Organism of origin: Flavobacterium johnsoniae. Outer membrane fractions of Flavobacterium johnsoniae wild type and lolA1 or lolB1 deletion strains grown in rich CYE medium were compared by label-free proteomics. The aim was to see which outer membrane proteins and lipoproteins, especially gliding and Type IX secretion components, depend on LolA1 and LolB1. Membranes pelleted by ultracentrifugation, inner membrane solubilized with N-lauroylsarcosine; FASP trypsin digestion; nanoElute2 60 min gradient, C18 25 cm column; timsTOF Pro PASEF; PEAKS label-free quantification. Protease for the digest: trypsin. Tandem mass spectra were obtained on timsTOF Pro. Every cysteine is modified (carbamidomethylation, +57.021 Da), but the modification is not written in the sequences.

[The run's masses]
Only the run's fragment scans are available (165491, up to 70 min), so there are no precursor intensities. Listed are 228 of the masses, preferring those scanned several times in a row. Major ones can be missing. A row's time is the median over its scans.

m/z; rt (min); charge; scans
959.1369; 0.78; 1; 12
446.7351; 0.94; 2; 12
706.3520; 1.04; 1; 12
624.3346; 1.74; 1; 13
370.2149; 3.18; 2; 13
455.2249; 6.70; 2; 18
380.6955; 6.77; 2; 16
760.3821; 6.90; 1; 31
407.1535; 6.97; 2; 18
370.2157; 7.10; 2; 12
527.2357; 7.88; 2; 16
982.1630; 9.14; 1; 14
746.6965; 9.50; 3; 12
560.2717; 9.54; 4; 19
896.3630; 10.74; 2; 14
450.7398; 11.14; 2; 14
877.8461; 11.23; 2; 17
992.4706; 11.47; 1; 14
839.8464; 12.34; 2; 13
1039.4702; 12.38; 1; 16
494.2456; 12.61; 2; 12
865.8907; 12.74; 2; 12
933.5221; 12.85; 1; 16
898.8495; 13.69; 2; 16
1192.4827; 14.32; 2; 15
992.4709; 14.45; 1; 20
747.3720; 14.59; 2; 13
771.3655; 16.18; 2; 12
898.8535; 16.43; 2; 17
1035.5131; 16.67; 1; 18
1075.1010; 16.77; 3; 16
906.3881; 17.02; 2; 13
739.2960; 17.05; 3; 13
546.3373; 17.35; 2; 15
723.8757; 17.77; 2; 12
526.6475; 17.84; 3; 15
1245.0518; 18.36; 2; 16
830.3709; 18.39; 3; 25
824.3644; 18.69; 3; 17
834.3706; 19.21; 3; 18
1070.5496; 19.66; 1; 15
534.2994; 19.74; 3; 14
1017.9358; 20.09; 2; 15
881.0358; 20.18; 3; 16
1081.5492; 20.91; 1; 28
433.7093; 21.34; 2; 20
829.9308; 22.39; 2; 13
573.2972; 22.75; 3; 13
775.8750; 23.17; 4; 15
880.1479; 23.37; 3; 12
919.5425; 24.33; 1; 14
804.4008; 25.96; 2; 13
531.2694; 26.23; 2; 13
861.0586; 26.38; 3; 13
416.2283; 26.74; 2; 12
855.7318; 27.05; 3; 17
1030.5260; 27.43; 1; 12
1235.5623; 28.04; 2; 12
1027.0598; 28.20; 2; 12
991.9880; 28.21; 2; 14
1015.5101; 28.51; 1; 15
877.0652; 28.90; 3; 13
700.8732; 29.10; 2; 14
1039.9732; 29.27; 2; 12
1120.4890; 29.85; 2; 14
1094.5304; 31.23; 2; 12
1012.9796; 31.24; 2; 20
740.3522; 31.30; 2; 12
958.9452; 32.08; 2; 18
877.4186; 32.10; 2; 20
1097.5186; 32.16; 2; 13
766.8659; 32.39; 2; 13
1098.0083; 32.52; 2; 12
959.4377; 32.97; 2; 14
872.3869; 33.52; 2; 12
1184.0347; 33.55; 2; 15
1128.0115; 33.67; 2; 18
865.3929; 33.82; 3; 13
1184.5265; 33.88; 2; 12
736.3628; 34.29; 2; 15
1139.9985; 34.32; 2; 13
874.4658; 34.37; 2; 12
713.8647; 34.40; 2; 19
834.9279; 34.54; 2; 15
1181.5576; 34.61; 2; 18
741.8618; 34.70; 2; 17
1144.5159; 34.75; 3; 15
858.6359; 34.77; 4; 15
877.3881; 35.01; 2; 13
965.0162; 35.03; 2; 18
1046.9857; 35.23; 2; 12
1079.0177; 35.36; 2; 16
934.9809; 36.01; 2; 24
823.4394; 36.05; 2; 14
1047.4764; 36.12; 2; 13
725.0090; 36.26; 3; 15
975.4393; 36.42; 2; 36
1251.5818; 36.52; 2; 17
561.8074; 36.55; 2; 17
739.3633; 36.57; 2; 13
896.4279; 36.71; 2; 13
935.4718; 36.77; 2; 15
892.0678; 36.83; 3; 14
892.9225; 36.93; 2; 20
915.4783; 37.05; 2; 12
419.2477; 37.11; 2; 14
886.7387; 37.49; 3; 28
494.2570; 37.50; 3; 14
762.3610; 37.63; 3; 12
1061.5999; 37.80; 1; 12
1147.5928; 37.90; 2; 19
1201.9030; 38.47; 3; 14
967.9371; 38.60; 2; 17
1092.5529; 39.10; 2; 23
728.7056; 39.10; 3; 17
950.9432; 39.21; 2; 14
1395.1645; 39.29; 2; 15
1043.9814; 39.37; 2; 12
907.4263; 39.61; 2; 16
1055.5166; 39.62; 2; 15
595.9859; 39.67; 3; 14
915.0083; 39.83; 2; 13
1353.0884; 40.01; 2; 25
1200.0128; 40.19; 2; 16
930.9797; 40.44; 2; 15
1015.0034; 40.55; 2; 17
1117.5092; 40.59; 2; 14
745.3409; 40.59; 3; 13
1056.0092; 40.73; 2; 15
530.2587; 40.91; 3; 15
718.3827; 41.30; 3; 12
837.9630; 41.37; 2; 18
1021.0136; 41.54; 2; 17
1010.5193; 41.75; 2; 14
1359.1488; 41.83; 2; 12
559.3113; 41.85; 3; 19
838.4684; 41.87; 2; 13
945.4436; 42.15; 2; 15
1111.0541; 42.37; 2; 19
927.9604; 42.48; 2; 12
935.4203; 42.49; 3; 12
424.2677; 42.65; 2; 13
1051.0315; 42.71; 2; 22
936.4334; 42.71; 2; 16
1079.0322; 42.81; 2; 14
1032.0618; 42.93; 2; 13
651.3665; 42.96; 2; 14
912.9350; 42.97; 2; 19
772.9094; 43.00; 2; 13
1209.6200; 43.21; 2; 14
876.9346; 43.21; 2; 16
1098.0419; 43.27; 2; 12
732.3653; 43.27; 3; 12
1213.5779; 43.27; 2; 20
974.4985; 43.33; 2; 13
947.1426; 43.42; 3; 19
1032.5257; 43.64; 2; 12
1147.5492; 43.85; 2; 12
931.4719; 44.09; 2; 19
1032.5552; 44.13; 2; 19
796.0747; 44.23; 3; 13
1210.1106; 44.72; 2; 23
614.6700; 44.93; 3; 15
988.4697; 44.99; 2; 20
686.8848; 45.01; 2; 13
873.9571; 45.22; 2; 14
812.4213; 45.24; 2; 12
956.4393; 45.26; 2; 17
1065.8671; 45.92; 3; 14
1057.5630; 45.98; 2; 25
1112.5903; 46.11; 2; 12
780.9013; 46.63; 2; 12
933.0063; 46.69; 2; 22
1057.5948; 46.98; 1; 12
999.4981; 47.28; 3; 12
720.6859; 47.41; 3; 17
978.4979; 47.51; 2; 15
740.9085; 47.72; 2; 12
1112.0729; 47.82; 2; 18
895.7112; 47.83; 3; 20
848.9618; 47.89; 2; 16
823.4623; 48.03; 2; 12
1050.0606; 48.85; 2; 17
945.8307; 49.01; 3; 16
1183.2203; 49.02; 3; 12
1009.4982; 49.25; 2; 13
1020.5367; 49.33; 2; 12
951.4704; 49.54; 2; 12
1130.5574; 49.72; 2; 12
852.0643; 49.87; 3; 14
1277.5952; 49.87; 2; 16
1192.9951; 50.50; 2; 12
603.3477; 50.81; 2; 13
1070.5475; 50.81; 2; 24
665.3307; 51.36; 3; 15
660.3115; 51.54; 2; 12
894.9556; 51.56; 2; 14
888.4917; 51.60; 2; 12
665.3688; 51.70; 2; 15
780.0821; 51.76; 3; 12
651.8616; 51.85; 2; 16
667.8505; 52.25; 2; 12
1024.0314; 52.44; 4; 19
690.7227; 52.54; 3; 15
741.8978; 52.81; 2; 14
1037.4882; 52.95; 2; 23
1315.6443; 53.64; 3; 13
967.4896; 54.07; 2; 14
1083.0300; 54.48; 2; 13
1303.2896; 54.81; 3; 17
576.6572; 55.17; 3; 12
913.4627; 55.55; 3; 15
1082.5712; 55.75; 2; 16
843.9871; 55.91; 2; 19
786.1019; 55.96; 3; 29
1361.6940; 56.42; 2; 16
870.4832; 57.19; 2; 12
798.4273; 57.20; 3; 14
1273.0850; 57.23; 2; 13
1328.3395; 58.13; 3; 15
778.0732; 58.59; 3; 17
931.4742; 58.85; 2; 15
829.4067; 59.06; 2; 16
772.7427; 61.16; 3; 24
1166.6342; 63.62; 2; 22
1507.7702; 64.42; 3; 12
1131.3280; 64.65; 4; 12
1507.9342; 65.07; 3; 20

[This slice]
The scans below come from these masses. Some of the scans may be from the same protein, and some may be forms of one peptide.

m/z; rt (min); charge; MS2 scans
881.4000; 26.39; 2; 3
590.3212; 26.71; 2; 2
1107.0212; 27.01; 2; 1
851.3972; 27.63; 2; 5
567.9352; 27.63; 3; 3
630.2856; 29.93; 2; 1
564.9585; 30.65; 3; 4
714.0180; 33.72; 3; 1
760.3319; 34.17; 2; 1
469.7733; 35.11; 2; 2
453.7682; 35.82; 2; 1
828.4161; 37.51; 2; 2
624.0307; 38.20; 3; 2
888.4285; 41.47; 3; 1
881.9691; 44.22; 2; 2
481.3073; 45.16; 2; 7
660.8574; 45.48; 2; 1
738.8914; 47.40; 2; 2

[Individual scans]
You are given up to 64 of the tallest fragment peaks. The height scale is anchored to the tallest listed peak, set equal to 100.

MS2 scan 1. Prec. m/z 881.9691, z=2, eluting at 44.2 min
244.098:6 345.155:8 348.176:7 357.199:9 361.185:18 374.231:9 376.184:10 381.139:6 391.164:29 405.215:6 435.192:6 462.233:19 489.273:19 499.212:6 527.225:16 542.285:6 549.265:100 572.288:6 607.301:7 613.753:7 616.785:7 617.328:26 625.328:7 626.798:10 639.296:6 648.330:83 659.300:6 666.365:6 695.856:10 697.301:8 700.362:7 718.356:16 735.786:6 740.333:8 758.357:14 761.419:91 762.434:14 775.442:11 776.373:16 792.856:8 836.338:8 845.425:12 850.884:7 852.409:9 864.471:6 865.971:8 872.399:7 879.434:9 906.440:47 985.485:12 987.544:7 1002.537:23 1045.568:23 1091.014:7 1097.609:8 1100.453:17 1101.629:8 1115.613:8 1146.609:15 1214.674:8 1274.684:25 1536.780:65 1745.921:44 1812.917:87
Fragment ions: 361.185: y3 +GER, 462.233: y4 +T, 549.265: y5 +S, 648.330: y6 +V, 761.419: y7 +I, 1045.568: y10 +GNL, 1146.609: y11 +T, 1274.684: y12 +Q, 1536.780: y14 +FD, 489.273: b4, 617.328: b5 +Q, 1002.537: b9, 1115.613: b10 +I, 1214.674: b11 +V, 700.362: b6-H2O, 985.485: b9-NH3, 1097.609: b10-H2O, 391.164: internal-FDQ
Hits:
#1 ILFDQTGNLIVSTGER: 99%
Protein: Glucose sorbosone dehydrogenase (Fjoh_3307, A5FEP9)

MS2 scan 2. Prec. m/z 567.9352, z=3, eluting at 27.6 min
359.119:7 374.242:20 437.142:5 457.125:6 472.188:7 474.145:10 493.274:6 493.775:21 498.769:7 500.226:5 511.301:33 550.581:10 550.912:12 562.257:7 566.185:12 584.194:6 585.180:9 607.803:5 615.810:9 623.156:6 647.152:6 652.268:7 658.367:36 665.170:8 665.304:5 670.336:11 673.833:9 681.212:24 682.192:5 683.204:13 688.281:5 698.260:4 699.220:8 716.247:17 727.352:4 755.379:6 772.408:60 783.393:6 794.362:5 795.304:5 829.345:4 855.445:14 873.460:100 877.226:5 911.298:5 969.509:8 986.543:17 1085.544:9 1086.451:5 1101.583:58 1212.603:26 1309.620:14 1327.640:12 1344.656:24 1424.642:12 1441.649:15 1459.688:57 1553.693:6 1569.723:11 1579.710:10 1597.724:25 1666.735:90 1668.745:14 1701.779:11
Fragment ions: 374.242: y4, 511.301: y5 +H, 658.367: y6 +F, 772.408: y7 +N, 873.460: y8 +T, 986.543: y9 +I, 493.775: y9(2+), 1101.583: y10 +D, 615.810: y11(2+) +E, 1344.656: y12 +N, 1459.688: y13 +D, 794.362: y14(2+) +Q, 472.188: b4, 716.247: b6 +ED, 829.345: b7 +I, 755.379: y7-NH3, 855.445: y8-H2O, 969.509: y9-NH3, 1212.603: y11-H2O, 1327.640: y12-NH3, 1441.649: y13-H2O, 1569.723: y14-H2O, 584.194: b5-NH3, 699.220: b6-NH3, 562.257: parent-NH3(3+), 1701.779: parent, 359.119: internal-DNE, 474.145: internal-DNED, 500.226: internal-TNFH
Hits:
#1 NQDNEDITNFHGLGK: 99%
Protein: NADH-quinone oxidoreductase subunit N (nuoN, A5FKK7)

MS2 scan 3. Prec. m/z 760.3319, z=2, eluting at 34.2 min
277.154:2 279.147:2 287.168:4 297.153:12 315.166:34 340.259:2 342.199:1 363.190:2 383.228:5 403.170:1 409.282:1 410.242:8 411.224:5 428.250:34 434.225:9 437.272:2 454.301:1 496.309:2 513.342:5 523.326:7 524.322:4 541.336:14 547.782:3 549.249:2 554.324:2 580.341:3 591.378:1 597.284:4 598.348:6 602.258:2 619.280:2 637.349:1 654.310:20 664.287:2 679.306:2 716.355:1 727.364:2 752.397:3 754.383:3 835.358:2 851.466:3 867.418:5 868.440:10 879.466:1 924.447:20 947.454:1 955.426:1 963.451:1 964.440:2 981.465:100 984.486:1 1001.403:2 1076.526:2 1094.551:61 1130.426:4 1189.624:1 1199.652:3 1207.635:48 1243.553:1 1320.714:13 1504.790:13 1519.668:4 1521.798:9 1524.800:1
Fragment ions: 549.249: y5, 1130.426: y9, 277.154: b2 +YL, 679.306: b5 +LEC
Hits:
#1 YLLECYEGGMER: 40%
Protein: Xanthine dehydrogenase, molybdenum binding subunit apoprotein (Fjoh_4200, A5FC64), if the peptide is right

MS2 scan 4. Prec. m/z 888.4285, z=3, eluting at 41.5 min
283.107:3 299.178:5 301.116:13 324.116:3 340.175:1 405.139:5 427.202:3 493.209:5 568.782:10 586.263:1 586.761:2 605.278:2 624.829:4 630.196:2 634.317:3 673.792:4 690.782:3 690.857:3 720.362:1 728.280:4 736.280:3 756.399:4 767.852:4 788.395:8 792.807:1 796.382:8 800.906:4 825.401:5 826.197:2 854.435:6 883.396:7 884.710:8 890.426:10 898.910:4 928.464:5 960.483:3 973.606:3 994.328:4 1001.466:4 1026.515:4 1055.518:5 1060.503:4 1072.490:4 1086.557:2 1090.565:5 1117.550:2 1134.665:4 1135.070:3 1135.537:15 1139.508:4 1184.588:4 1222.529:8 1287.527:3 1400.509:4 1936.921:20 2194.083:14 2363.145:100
Fragment ions: 796.382: y6, 1135.537: y9 +PEL, 624.829: y10(2+) +L, 1936.921: y18, 2363.145: y23, 788.395: y23(3+), 301.116: b3 +DGQ, 1072.490: b11, 1117.550: y9-H2O, 960.483: y18-NH3(2+), 283.107: b3-H2O
Hits:
#1 DGQPASGNPTFSGAGALPELYTYGHR: 60%
Protein: Glucose sorbosone dehydrogenase (Fjoh_3307, A5FEP9), if the peptide is right

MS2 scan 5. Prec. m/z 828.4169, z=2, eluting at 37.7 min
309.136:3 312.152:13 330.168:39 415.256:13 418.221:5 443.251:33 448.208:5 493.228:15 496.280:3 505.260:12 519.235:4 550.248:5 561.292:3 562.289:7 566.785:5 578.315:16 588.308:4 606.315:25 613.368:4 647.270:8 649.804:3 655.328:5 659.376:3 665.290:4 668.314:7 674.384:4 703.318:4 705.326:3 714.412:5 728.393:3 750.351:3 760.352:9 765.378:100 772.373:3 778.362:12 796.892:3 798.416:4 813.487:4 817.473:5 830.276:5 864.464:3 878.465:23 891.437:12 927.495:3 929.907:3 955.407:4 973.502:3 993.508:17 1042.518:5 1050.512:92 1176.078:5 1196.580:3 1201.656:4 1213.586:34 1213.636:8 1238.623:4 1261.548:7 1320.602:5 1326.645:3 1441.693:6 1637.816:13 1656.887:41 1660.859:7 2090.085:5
Fragment ions: 505.260: y5, 668.314: y6 +Y, 765.378: y7 +P, 878.465: y8 +I, 993.508: y9 +D, 1050.512: y10 +G, 1213.586: y11 +Y, 1326.645: y12 +L, 1441.693: y13 +D, 330.168: b3 +LTD, 443.251: b4 +L, 606.315: b5 +Y, 778.362: b7 +GD, 891.437: b8 +I, 655.328: y12-NH3(2+), 312.152: b3-H2O, 588.308: b5-H2O, 760.352: b7-H2O, 415.256: a4, 493.228: internal-TDLY
Hits:
#1 LTDLYGDIPYSEAAK: 99%
Protein: RagB/SusD domain protein (Fjoh_0666, A5FM74)

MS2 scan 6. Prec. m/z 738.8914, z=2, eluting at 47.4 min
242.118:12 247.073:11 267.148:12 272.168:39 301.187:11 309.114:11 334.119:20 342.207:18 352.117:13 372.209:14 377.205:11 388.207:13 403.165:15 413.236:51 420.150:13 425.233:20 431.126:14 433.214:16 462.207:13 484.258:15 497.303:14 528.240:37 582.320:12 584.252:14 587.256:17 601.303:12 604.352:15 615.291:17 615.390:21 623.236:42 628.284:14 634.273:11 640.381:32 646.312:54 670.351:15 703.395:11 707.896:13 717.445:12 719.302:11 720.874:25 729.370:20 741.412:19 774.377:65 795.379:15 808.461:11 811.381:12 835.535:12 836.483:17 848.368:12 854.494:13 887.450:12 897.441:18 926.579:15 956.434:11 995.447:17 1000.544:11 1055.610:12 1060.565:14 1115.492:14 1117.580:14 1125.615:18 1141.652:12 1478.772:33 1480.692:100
Fragment ions: 272.168: y2 +PR, 646.312: y6, 774.377: y7 +Q, 887.450: y8 +L, 1000.544: y9 +L, 703.395: b6
Hits:
#1 TFIDLLQSTADPR: 90%
Protein: RagB/SusD domain protein (Fjoh_0666, A5FM74)

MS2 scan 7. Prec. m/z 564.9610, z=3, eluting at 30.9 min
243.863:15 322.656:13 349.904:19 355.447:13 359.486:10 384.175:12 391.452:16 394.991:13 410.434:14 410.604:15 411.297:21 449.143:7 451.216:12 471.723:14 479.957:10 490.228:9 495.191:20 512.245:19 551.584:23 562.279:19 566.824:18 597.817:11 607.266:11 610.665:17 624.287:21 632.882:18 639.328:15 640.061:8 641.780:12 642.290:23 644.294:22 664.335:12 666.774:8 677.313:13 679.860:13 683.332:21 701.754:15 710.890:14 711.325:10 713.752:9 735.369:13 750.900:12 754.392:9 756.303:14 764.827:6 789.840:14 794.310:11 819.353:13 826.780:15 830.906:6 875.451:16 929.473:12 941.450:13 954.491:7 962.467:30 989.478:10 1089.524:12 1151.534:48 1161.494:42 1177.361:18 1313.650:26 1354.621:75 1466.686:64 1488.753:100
Fragment ions: 644.294: y5, 322.656: y5(2+), 451.216: y7(2+) +KE, 1151.534: y9 +YS, 641.780: y10(2+) +M, 677.313: y11(2+) +A, 1466.686: y12 +L, 411.297: b4, 756.303: y6-NH3
Hits:
#1 LILAMYSKEPNEER: 90%
Protein: NADH-quinone oxidoreductase subunit N (nuoN, A5FKK7)

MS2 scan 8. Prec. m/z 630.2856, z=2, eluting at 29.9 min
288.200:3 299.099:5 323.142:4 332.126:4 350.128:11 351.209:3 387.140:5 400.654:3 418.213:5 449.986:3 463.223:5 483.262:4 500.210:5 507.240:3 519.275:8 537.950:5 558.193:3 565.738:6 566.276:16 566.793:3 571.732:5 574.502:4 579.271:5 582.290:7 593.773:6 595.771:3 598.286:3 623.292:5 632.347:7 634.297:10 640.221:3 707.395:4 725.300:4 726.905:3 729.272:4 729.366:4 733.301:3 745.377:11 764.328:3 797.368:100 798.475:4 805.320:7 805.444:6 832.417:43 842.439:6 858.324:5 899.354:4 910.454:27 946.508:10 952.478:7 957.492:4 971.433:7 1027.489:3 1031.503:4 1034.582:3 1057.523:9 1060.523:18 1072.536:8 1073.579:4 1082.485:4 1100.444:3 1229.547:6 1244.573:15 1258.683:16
Fragment ions: 519.275: y5, 634.297: y6 +D, 797.368: y7 +Y, 910.454: y8 +I, 1057.523: y9 +F, 350.128: b3 +SDF, 463.223: b4 +I, 332.126: b3-H2O
Hits:
#1 SDFIYDGDVTK: 90%
Protein: RagB/SusD domain protein (Fjoh_0666, A5FM74)

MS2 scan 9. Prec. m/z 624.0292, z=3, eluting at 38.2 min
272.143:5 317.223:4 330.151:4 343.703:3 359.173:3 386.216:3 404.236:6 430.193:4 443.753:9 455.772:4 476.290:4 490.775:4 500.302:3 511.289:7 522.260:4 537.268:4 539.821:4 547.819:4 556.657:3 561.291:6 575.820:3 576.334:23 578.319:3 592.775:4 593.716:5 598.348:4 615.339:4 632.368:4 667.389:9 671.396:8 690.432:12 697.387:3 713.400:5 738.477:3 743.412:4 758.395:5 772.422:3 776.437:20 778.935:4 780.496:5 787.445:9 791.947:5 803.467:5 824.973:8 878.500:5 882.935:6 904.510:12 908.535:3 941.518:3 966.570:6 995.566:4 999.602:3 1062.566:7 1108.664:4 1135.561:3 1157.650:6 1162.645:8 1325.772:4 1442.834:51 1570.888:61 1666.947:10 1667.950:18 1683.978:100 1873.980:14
Fragment ions: 576.334: y6, 904.510: y9 +QSL, 671.396: y13(2+), 1442.834: y14 +T, 1570.888: y15 +Q, 1683.978: y16 +L, 966.570: b9, 547.819: b10(2+) +Q, 1666.947: b16, 443.753: y9-H2O(2+), 713.400: y14-NH3(2+), 511.289: b5-H2O, 667.389: b6-H2O, 824.973: b16-H2O(2+), 386.216: internal-QTR, 1667.950: b16 iso1
Hits:
#1 SVLQTRPLAQSLTASLGK: 99%
Protein: Glucose sorbosone dehydrogenase (Fjoh_3307, A5FEP9)

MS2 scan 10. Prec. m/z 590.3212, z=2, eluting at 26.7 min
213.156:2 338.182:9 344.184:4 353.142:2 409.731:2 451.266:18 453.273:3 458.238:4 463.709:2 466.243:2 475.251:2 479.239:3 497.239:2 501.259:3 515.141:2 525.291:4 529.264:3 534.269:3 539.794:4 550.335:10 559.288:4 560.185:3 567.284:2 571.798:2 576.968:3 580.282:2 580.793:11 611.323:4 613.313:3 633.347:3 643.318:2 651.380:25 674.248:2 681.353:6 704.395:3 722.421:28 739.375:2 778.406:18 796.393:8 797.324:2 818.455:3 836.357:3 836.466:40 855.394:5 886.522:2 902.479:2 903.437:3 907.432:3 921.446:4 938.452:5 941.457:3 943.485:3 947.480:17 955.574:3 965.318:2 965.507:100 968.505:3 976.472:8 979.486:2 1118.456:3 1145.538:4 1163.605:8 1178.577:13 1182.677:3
Fragment ions: 338.182: y2 +YR, 451.266: y3 +I, 550.335: y4 +V, 651.380: y5 +T, 722.421: y6 +A, 836.466: y7 +N, 965.507: y8 +E, 539.794: y9(2+) +I, 344.184: b3 +TIE, 529.264: b5 +NA, 818.455: y7-H2O, 409.731: y7-H2O(2+), 947.480: y8-H2O
Hits:
#1 TIENATVIYR: 99%
Protein: Glucose sorbosone dehydrogenase (Fjoh_3307, A5FEP9)

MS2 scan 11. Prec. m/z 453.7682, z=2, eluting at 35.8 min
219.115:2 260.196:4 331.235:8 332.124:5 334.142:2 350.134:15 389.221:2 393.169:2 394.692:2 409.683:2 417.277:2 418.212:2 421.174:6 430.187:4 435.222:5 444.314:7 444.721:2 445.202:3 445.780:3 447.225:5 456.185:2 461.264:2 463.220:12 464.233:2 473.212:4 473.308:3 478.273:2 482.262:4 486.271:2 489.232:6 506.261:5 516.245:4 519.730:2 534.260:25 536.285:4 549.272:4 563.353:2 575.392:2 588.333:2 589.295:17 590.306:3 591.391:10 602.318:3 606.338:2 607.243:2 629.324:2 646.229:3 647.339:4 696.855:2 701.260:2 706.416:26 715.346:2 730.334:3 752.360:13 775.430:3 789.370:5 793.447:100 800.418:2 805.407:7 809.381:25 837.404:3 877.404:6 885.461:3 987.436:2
Fragment ions: 260.196: y2 +IK, 331.235: y3 +A, 444.314: y4 +I, 591.391: y5 +F, 706.416: y6 +D, 793.447: y7 +S, 463.220: b4, 647.339: b6 +IA, 775.430: y7-H2O, 445.202: b4-H2O, 629.324: b6-H2O, 435.222: a4, 332.124: internal-SDF-H2O, 350.134: internal-SDF, 447.225: internal-DFIA
Hits:
#1 ISDFIAIK: 99%
Protein: NADH-quinone oxidoreductase subunit N (nuoN, A5FKK7)

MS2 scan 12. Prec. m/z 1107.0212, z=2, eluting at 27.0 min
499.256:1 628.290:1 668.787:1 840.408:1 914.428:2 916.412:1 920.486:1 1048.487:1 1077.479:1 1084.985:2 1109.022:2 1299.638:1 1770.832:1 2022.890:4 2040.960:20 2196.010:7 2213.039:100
Fragment ions: 920.486: y8, 1299.638: y11 +YSE, 2040.960: y19, 499.256: b6, 628.290: b7 +E, 914.428: b10 +QGT, 1077.479: b11 +Y, 2213.039: parent
Hits:
#1 TAPSAAEQGTYSEPNQSTVFK: 90%
Protein: RagB/SusD domain protein (Fjoh_0666, A5FM74)

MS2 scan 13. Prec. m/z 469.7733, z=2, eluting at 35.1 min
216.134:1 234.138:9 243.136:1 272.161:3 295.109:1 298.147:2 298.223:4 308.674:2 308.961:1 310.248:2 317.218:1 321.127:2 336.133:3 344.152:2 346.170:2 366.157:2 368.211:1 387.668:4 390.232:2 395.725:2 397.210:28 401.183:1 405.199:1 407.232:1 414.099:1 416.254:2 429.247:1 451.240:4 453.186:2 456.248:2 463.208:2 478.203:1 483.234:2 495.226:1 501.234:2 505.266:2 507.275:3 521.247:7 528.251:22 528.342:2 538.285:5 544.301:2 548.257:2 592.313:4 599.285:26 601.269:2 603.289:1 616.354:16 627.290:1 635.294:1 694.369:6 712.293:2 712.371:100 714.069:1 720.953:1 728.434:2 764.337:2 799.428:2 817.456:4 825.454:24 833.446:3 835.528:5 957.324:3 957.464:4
Fragment ions: 397.210: y3 +YSK, 528.251: y4 +M, 599.285: y5 +A, 712.371: y6 +L, 825.454: y7 +I, 216.134: y2-H2O, 694.369: y6-H2O, 295.109: internal-MY
Hits:
#1 LILAMYSK: 99%
Protein: NADH-quinone oxidoreductase subunit N (nuoN, A5FKK7)

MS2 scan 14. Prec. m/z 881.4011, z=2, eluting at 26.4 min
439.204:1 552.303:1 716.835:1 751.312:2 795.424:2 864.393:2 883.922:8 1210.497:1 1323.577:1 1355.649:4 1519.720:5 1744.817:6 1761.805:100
Fragment ions: 552.303: y4, 795.424: y6 +KD, 1355.649: y11, 751.312: b6, 1210.497: b10, 1323.577: b11 +L, 1761.805: parent
Hits:
#1 GWYTNETDKDLYEK: 90%
Protein: RagB/SusD domain protein (Fjoh_0666, A5FM74)

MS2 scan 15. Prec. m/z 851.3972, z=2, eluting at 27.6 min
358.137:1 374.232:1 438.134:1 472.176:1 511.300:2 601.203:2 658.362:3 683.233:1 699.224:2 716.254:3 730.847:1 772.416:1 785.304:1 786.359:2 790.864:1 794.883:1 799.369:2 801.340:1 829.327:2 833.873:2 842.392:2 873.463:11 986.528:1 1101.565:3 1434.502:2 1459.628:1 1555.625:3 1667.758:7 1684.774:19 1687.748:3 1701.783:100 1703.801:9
Same neutral mass as scan 2, in a different charge state and at about the same time. The peaks in common include scan 2's b6, b7, y5, y6, y7, y8, y9 and y10.
Fragment ions: 511.300: y5, 658.362: y6 +F, 772.416: y7 +N, 873.463: y8 +T, 986.528: y9 +I, 1101.565: y10 +D, 358.137: b3 +NQD, 472.176: b4 +N, 716.254: b6 +ED, 829.327: b7 +I, 699.224: b6-NH3, 801.340: a7, 842.392: parent-H2O(2+), 1701.783: parent
Hits:
#1 NQDNEDITNFHGLGK: 99%
Protein: NADH-quinone oxidoreductase subunit N (nuoN, A5FKK7)

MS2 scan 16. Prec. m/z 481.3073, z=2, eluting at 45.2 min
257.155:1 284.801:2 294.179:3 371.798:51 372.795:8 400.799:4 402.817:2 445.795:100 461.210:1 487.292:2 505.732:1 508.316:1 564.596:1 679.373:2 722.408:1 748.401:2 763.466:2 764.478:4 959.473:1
Fragment ions: 294.179: y2 +FK, 508.316: y4 +TL, 763.466: y7 +AIA
Hits:
#1 VVAIATLFK: 90%
Protein: NADH-quinone oxidoreductase subunit N (nuoN, A5FKK7)

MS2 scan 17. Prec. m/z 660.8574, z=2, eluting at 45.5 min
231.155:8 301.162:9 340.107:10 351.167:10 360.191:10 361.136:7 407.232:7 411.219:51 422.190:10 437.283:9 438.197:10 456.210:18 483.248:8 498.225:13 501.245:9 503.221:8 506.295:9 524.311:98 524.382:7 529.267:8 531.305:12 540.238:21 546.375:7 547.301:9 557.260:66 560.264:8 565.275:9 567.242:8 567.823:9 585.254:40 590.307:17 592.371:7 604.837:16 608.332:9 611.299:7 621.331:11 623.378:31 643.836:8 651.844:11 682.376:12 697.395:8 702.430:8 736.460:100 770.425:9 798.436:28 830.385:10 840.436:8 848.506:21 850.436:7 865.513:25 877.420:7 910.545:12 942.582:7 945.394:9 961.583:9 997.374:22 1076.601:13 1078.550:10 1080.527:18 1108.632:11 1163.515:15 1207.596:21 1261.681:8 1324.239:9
Fragment ions: 411.219: y3 +YTK, 524.311: y4 +L, 623.378: y5 +V, 506.295: y4-H2O, 702.430: y6-H2O, 651.844: parent-H2O(2+)
Hits:
#1 WDGNKPVLYTK: 85%
Protein: Xanthine dehydrogenase, molybdenum binding subunit apoprotein (Fjoh_4200, A5FC64)

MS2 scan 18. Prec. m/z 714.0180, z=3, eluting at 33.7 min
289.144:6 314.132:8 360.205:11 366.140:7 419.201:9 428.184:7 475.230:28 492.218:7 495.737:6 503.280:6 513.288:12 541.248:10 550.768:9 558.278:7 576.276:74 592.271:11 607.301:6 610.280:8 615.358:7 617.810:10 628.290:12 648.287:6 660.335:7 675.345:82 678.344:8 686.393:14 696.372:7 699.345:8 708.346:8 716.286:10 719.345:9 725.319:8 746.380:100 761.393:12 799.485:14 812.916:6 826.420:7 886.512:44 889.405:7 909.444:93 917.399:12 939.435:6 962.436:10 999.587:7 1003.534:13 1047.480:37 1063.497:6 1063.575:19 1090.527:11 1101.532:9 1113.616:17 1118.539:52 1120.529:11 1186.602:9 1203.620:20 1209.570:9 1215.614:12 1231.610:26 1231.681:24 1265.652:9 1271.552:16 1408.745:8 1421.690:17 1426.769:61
Fragment ions: 360.205: y3 +QGR, 475.230: y4 +D, 576.276: y5 +T, 675.345: y6 +V, 746.380: y7 +A, 909.444: y8 +Y, 419.201: b3 +FRD, 761.393: b6 +ITQ, 495.737: b9(2+) +GGD, 1047.480: b10 +G, 1118.539: b11 +A, 1231.610: b12 +L, 550.768: b11-H2O(2+), 607.301: b12-H2O(2+), 1090.527: a11, 1203.620: a12, 708.346: parent-NH3(3+)
Hits:
#1 FRDITQGGDGALYAVTDQGR: 99%
Protein: Glucose sorbosone dehydrogenase (Fjoh_3307, A5FEP9)
Likely also present: SPENLSLALQQAR, charge 2, m/z 713.89; its peaks: 615.358: y5, 686.393: y6, 799.485: y7, 886.512: y8

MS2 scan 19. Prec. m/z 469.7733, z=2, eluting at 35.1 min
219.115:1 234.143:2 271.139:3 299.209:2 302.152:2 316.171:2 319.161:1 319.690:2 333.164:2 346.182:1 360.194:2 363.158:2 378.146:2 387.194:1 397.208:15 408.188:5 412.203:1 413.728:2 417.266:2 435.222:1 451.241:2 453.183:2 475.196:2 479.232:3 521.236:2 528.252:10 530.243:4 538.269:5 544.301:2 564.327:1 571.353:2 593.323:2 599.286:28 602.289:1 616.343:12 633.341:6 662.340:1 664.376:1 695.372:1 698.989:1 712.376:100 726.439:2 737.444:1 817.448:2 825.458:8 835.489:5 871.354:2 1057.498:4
Same precursor as scan 13 and at about the same time. The peaks in common include that scan's y3, y4, y5, y6 and y7.
Fragment ions: 234.143: y2 +SK, 397.208: y3 +Y, 528.252: y4 +M, 599.286: y5 +A, 712.376: y6 +L, 825.458: y7 +I, 316.171: internal-LAM, 453.183: internal-AMYS, 479.232: internal-LAMY
Hits:
#1 LILAMYSK: 99%
Protein: NADH-quinone oxidoreductase subunit N (nuoN, A5FKK7)

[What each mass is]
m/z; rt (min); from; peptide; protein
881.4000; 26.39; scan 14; GWYTNETDKDLYEK; RagB/SusD domain protein (A5FM74)
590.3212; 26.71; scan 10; TIENATVIYR; Glucose sorbosone dehydrogenase (A5FEP9)
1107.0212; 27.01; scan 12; TAPSAAEQGTYSEPNQSTVFK; RagB/SusD domain protein (A5FM74)
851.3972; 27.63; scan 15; NQDNEDITNFHGLGK; nuoN
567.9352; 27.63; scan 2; NQDNEDITNFHGLGK; nuoN
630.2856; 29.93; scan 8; SDFIYDGDVTK; RagB/SusD domain protein (A5FM74)
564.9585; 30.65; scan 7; LILAMYSKEPNEER; nuoN
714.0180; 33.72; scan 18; FRDITQGGDGALYAVTDQGR; Glucose sorbosone dehydrogenase (A5FEP9)
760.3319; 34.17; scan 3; YLLECYEGGMER (only a guess); Xanthine dehydrogenase, molybdenum binding subunit apoprotein (A5FC64), if the peptide is right
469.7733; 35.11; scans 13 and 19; LILAMYSK; nuoN
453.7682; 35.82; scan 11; ISDFIAIK; nuoN
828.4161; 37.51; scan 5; LTDLYGDIPYSEAAK; RagB/SusD domain protein (A5FM74)
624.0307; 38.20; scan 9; SVLQTRPLAQSLTASLGK; Glucose sorbosone dehydrogenase (A5FEP9)
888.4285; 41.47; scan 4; DGQPASGNPTFSGAGALPELYTYGHR (uncertain); Glucose sorbosone dehydrogenase (A5FEP9), if the peptide is right
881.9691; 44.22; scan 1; ILFDQTGNLIVSTGER; Glucose sorbosone dehydrogenase (A5FEP9)
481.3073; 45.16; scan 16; VVAIATLFK; nuoN
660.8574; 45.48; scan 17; WDGNKPVLYTK; Xanthine dehydrogenase, molybdenum binding subunit apoprotein (A5FC64)
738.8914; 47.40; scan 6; TFIDLLQSTADPR; RagB/SusD domain protein (A5FM74)

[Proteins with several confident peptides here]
- Scans 1, 9, 10 and 18: 4 peptides of Glucose sorbosone dehydrogenase (Fjoh_3307, A5FEP9). These scans cover residues 166-175, 190-223 and 382-401 of its 408 residues. Scan 4 may belong here too.
- Scans 2, 7, 11, 13, 15, 16 and 19: 5 peptides of NADH-quinone oxidoreductase subunit N (nuoN, A5FKK7). These scans cover residues 91-98, 236-244, 342-356 and 417-430 of its 463 residues.
- Scans 5, 6, 8, 12 and 14: 5 peptides of RagB/SusD domain protein (Fjoh_0666, A5FM74). These scans cover residues 136-150, 192-202, 289-301, 330-350 and 374-387 of its 509 residues.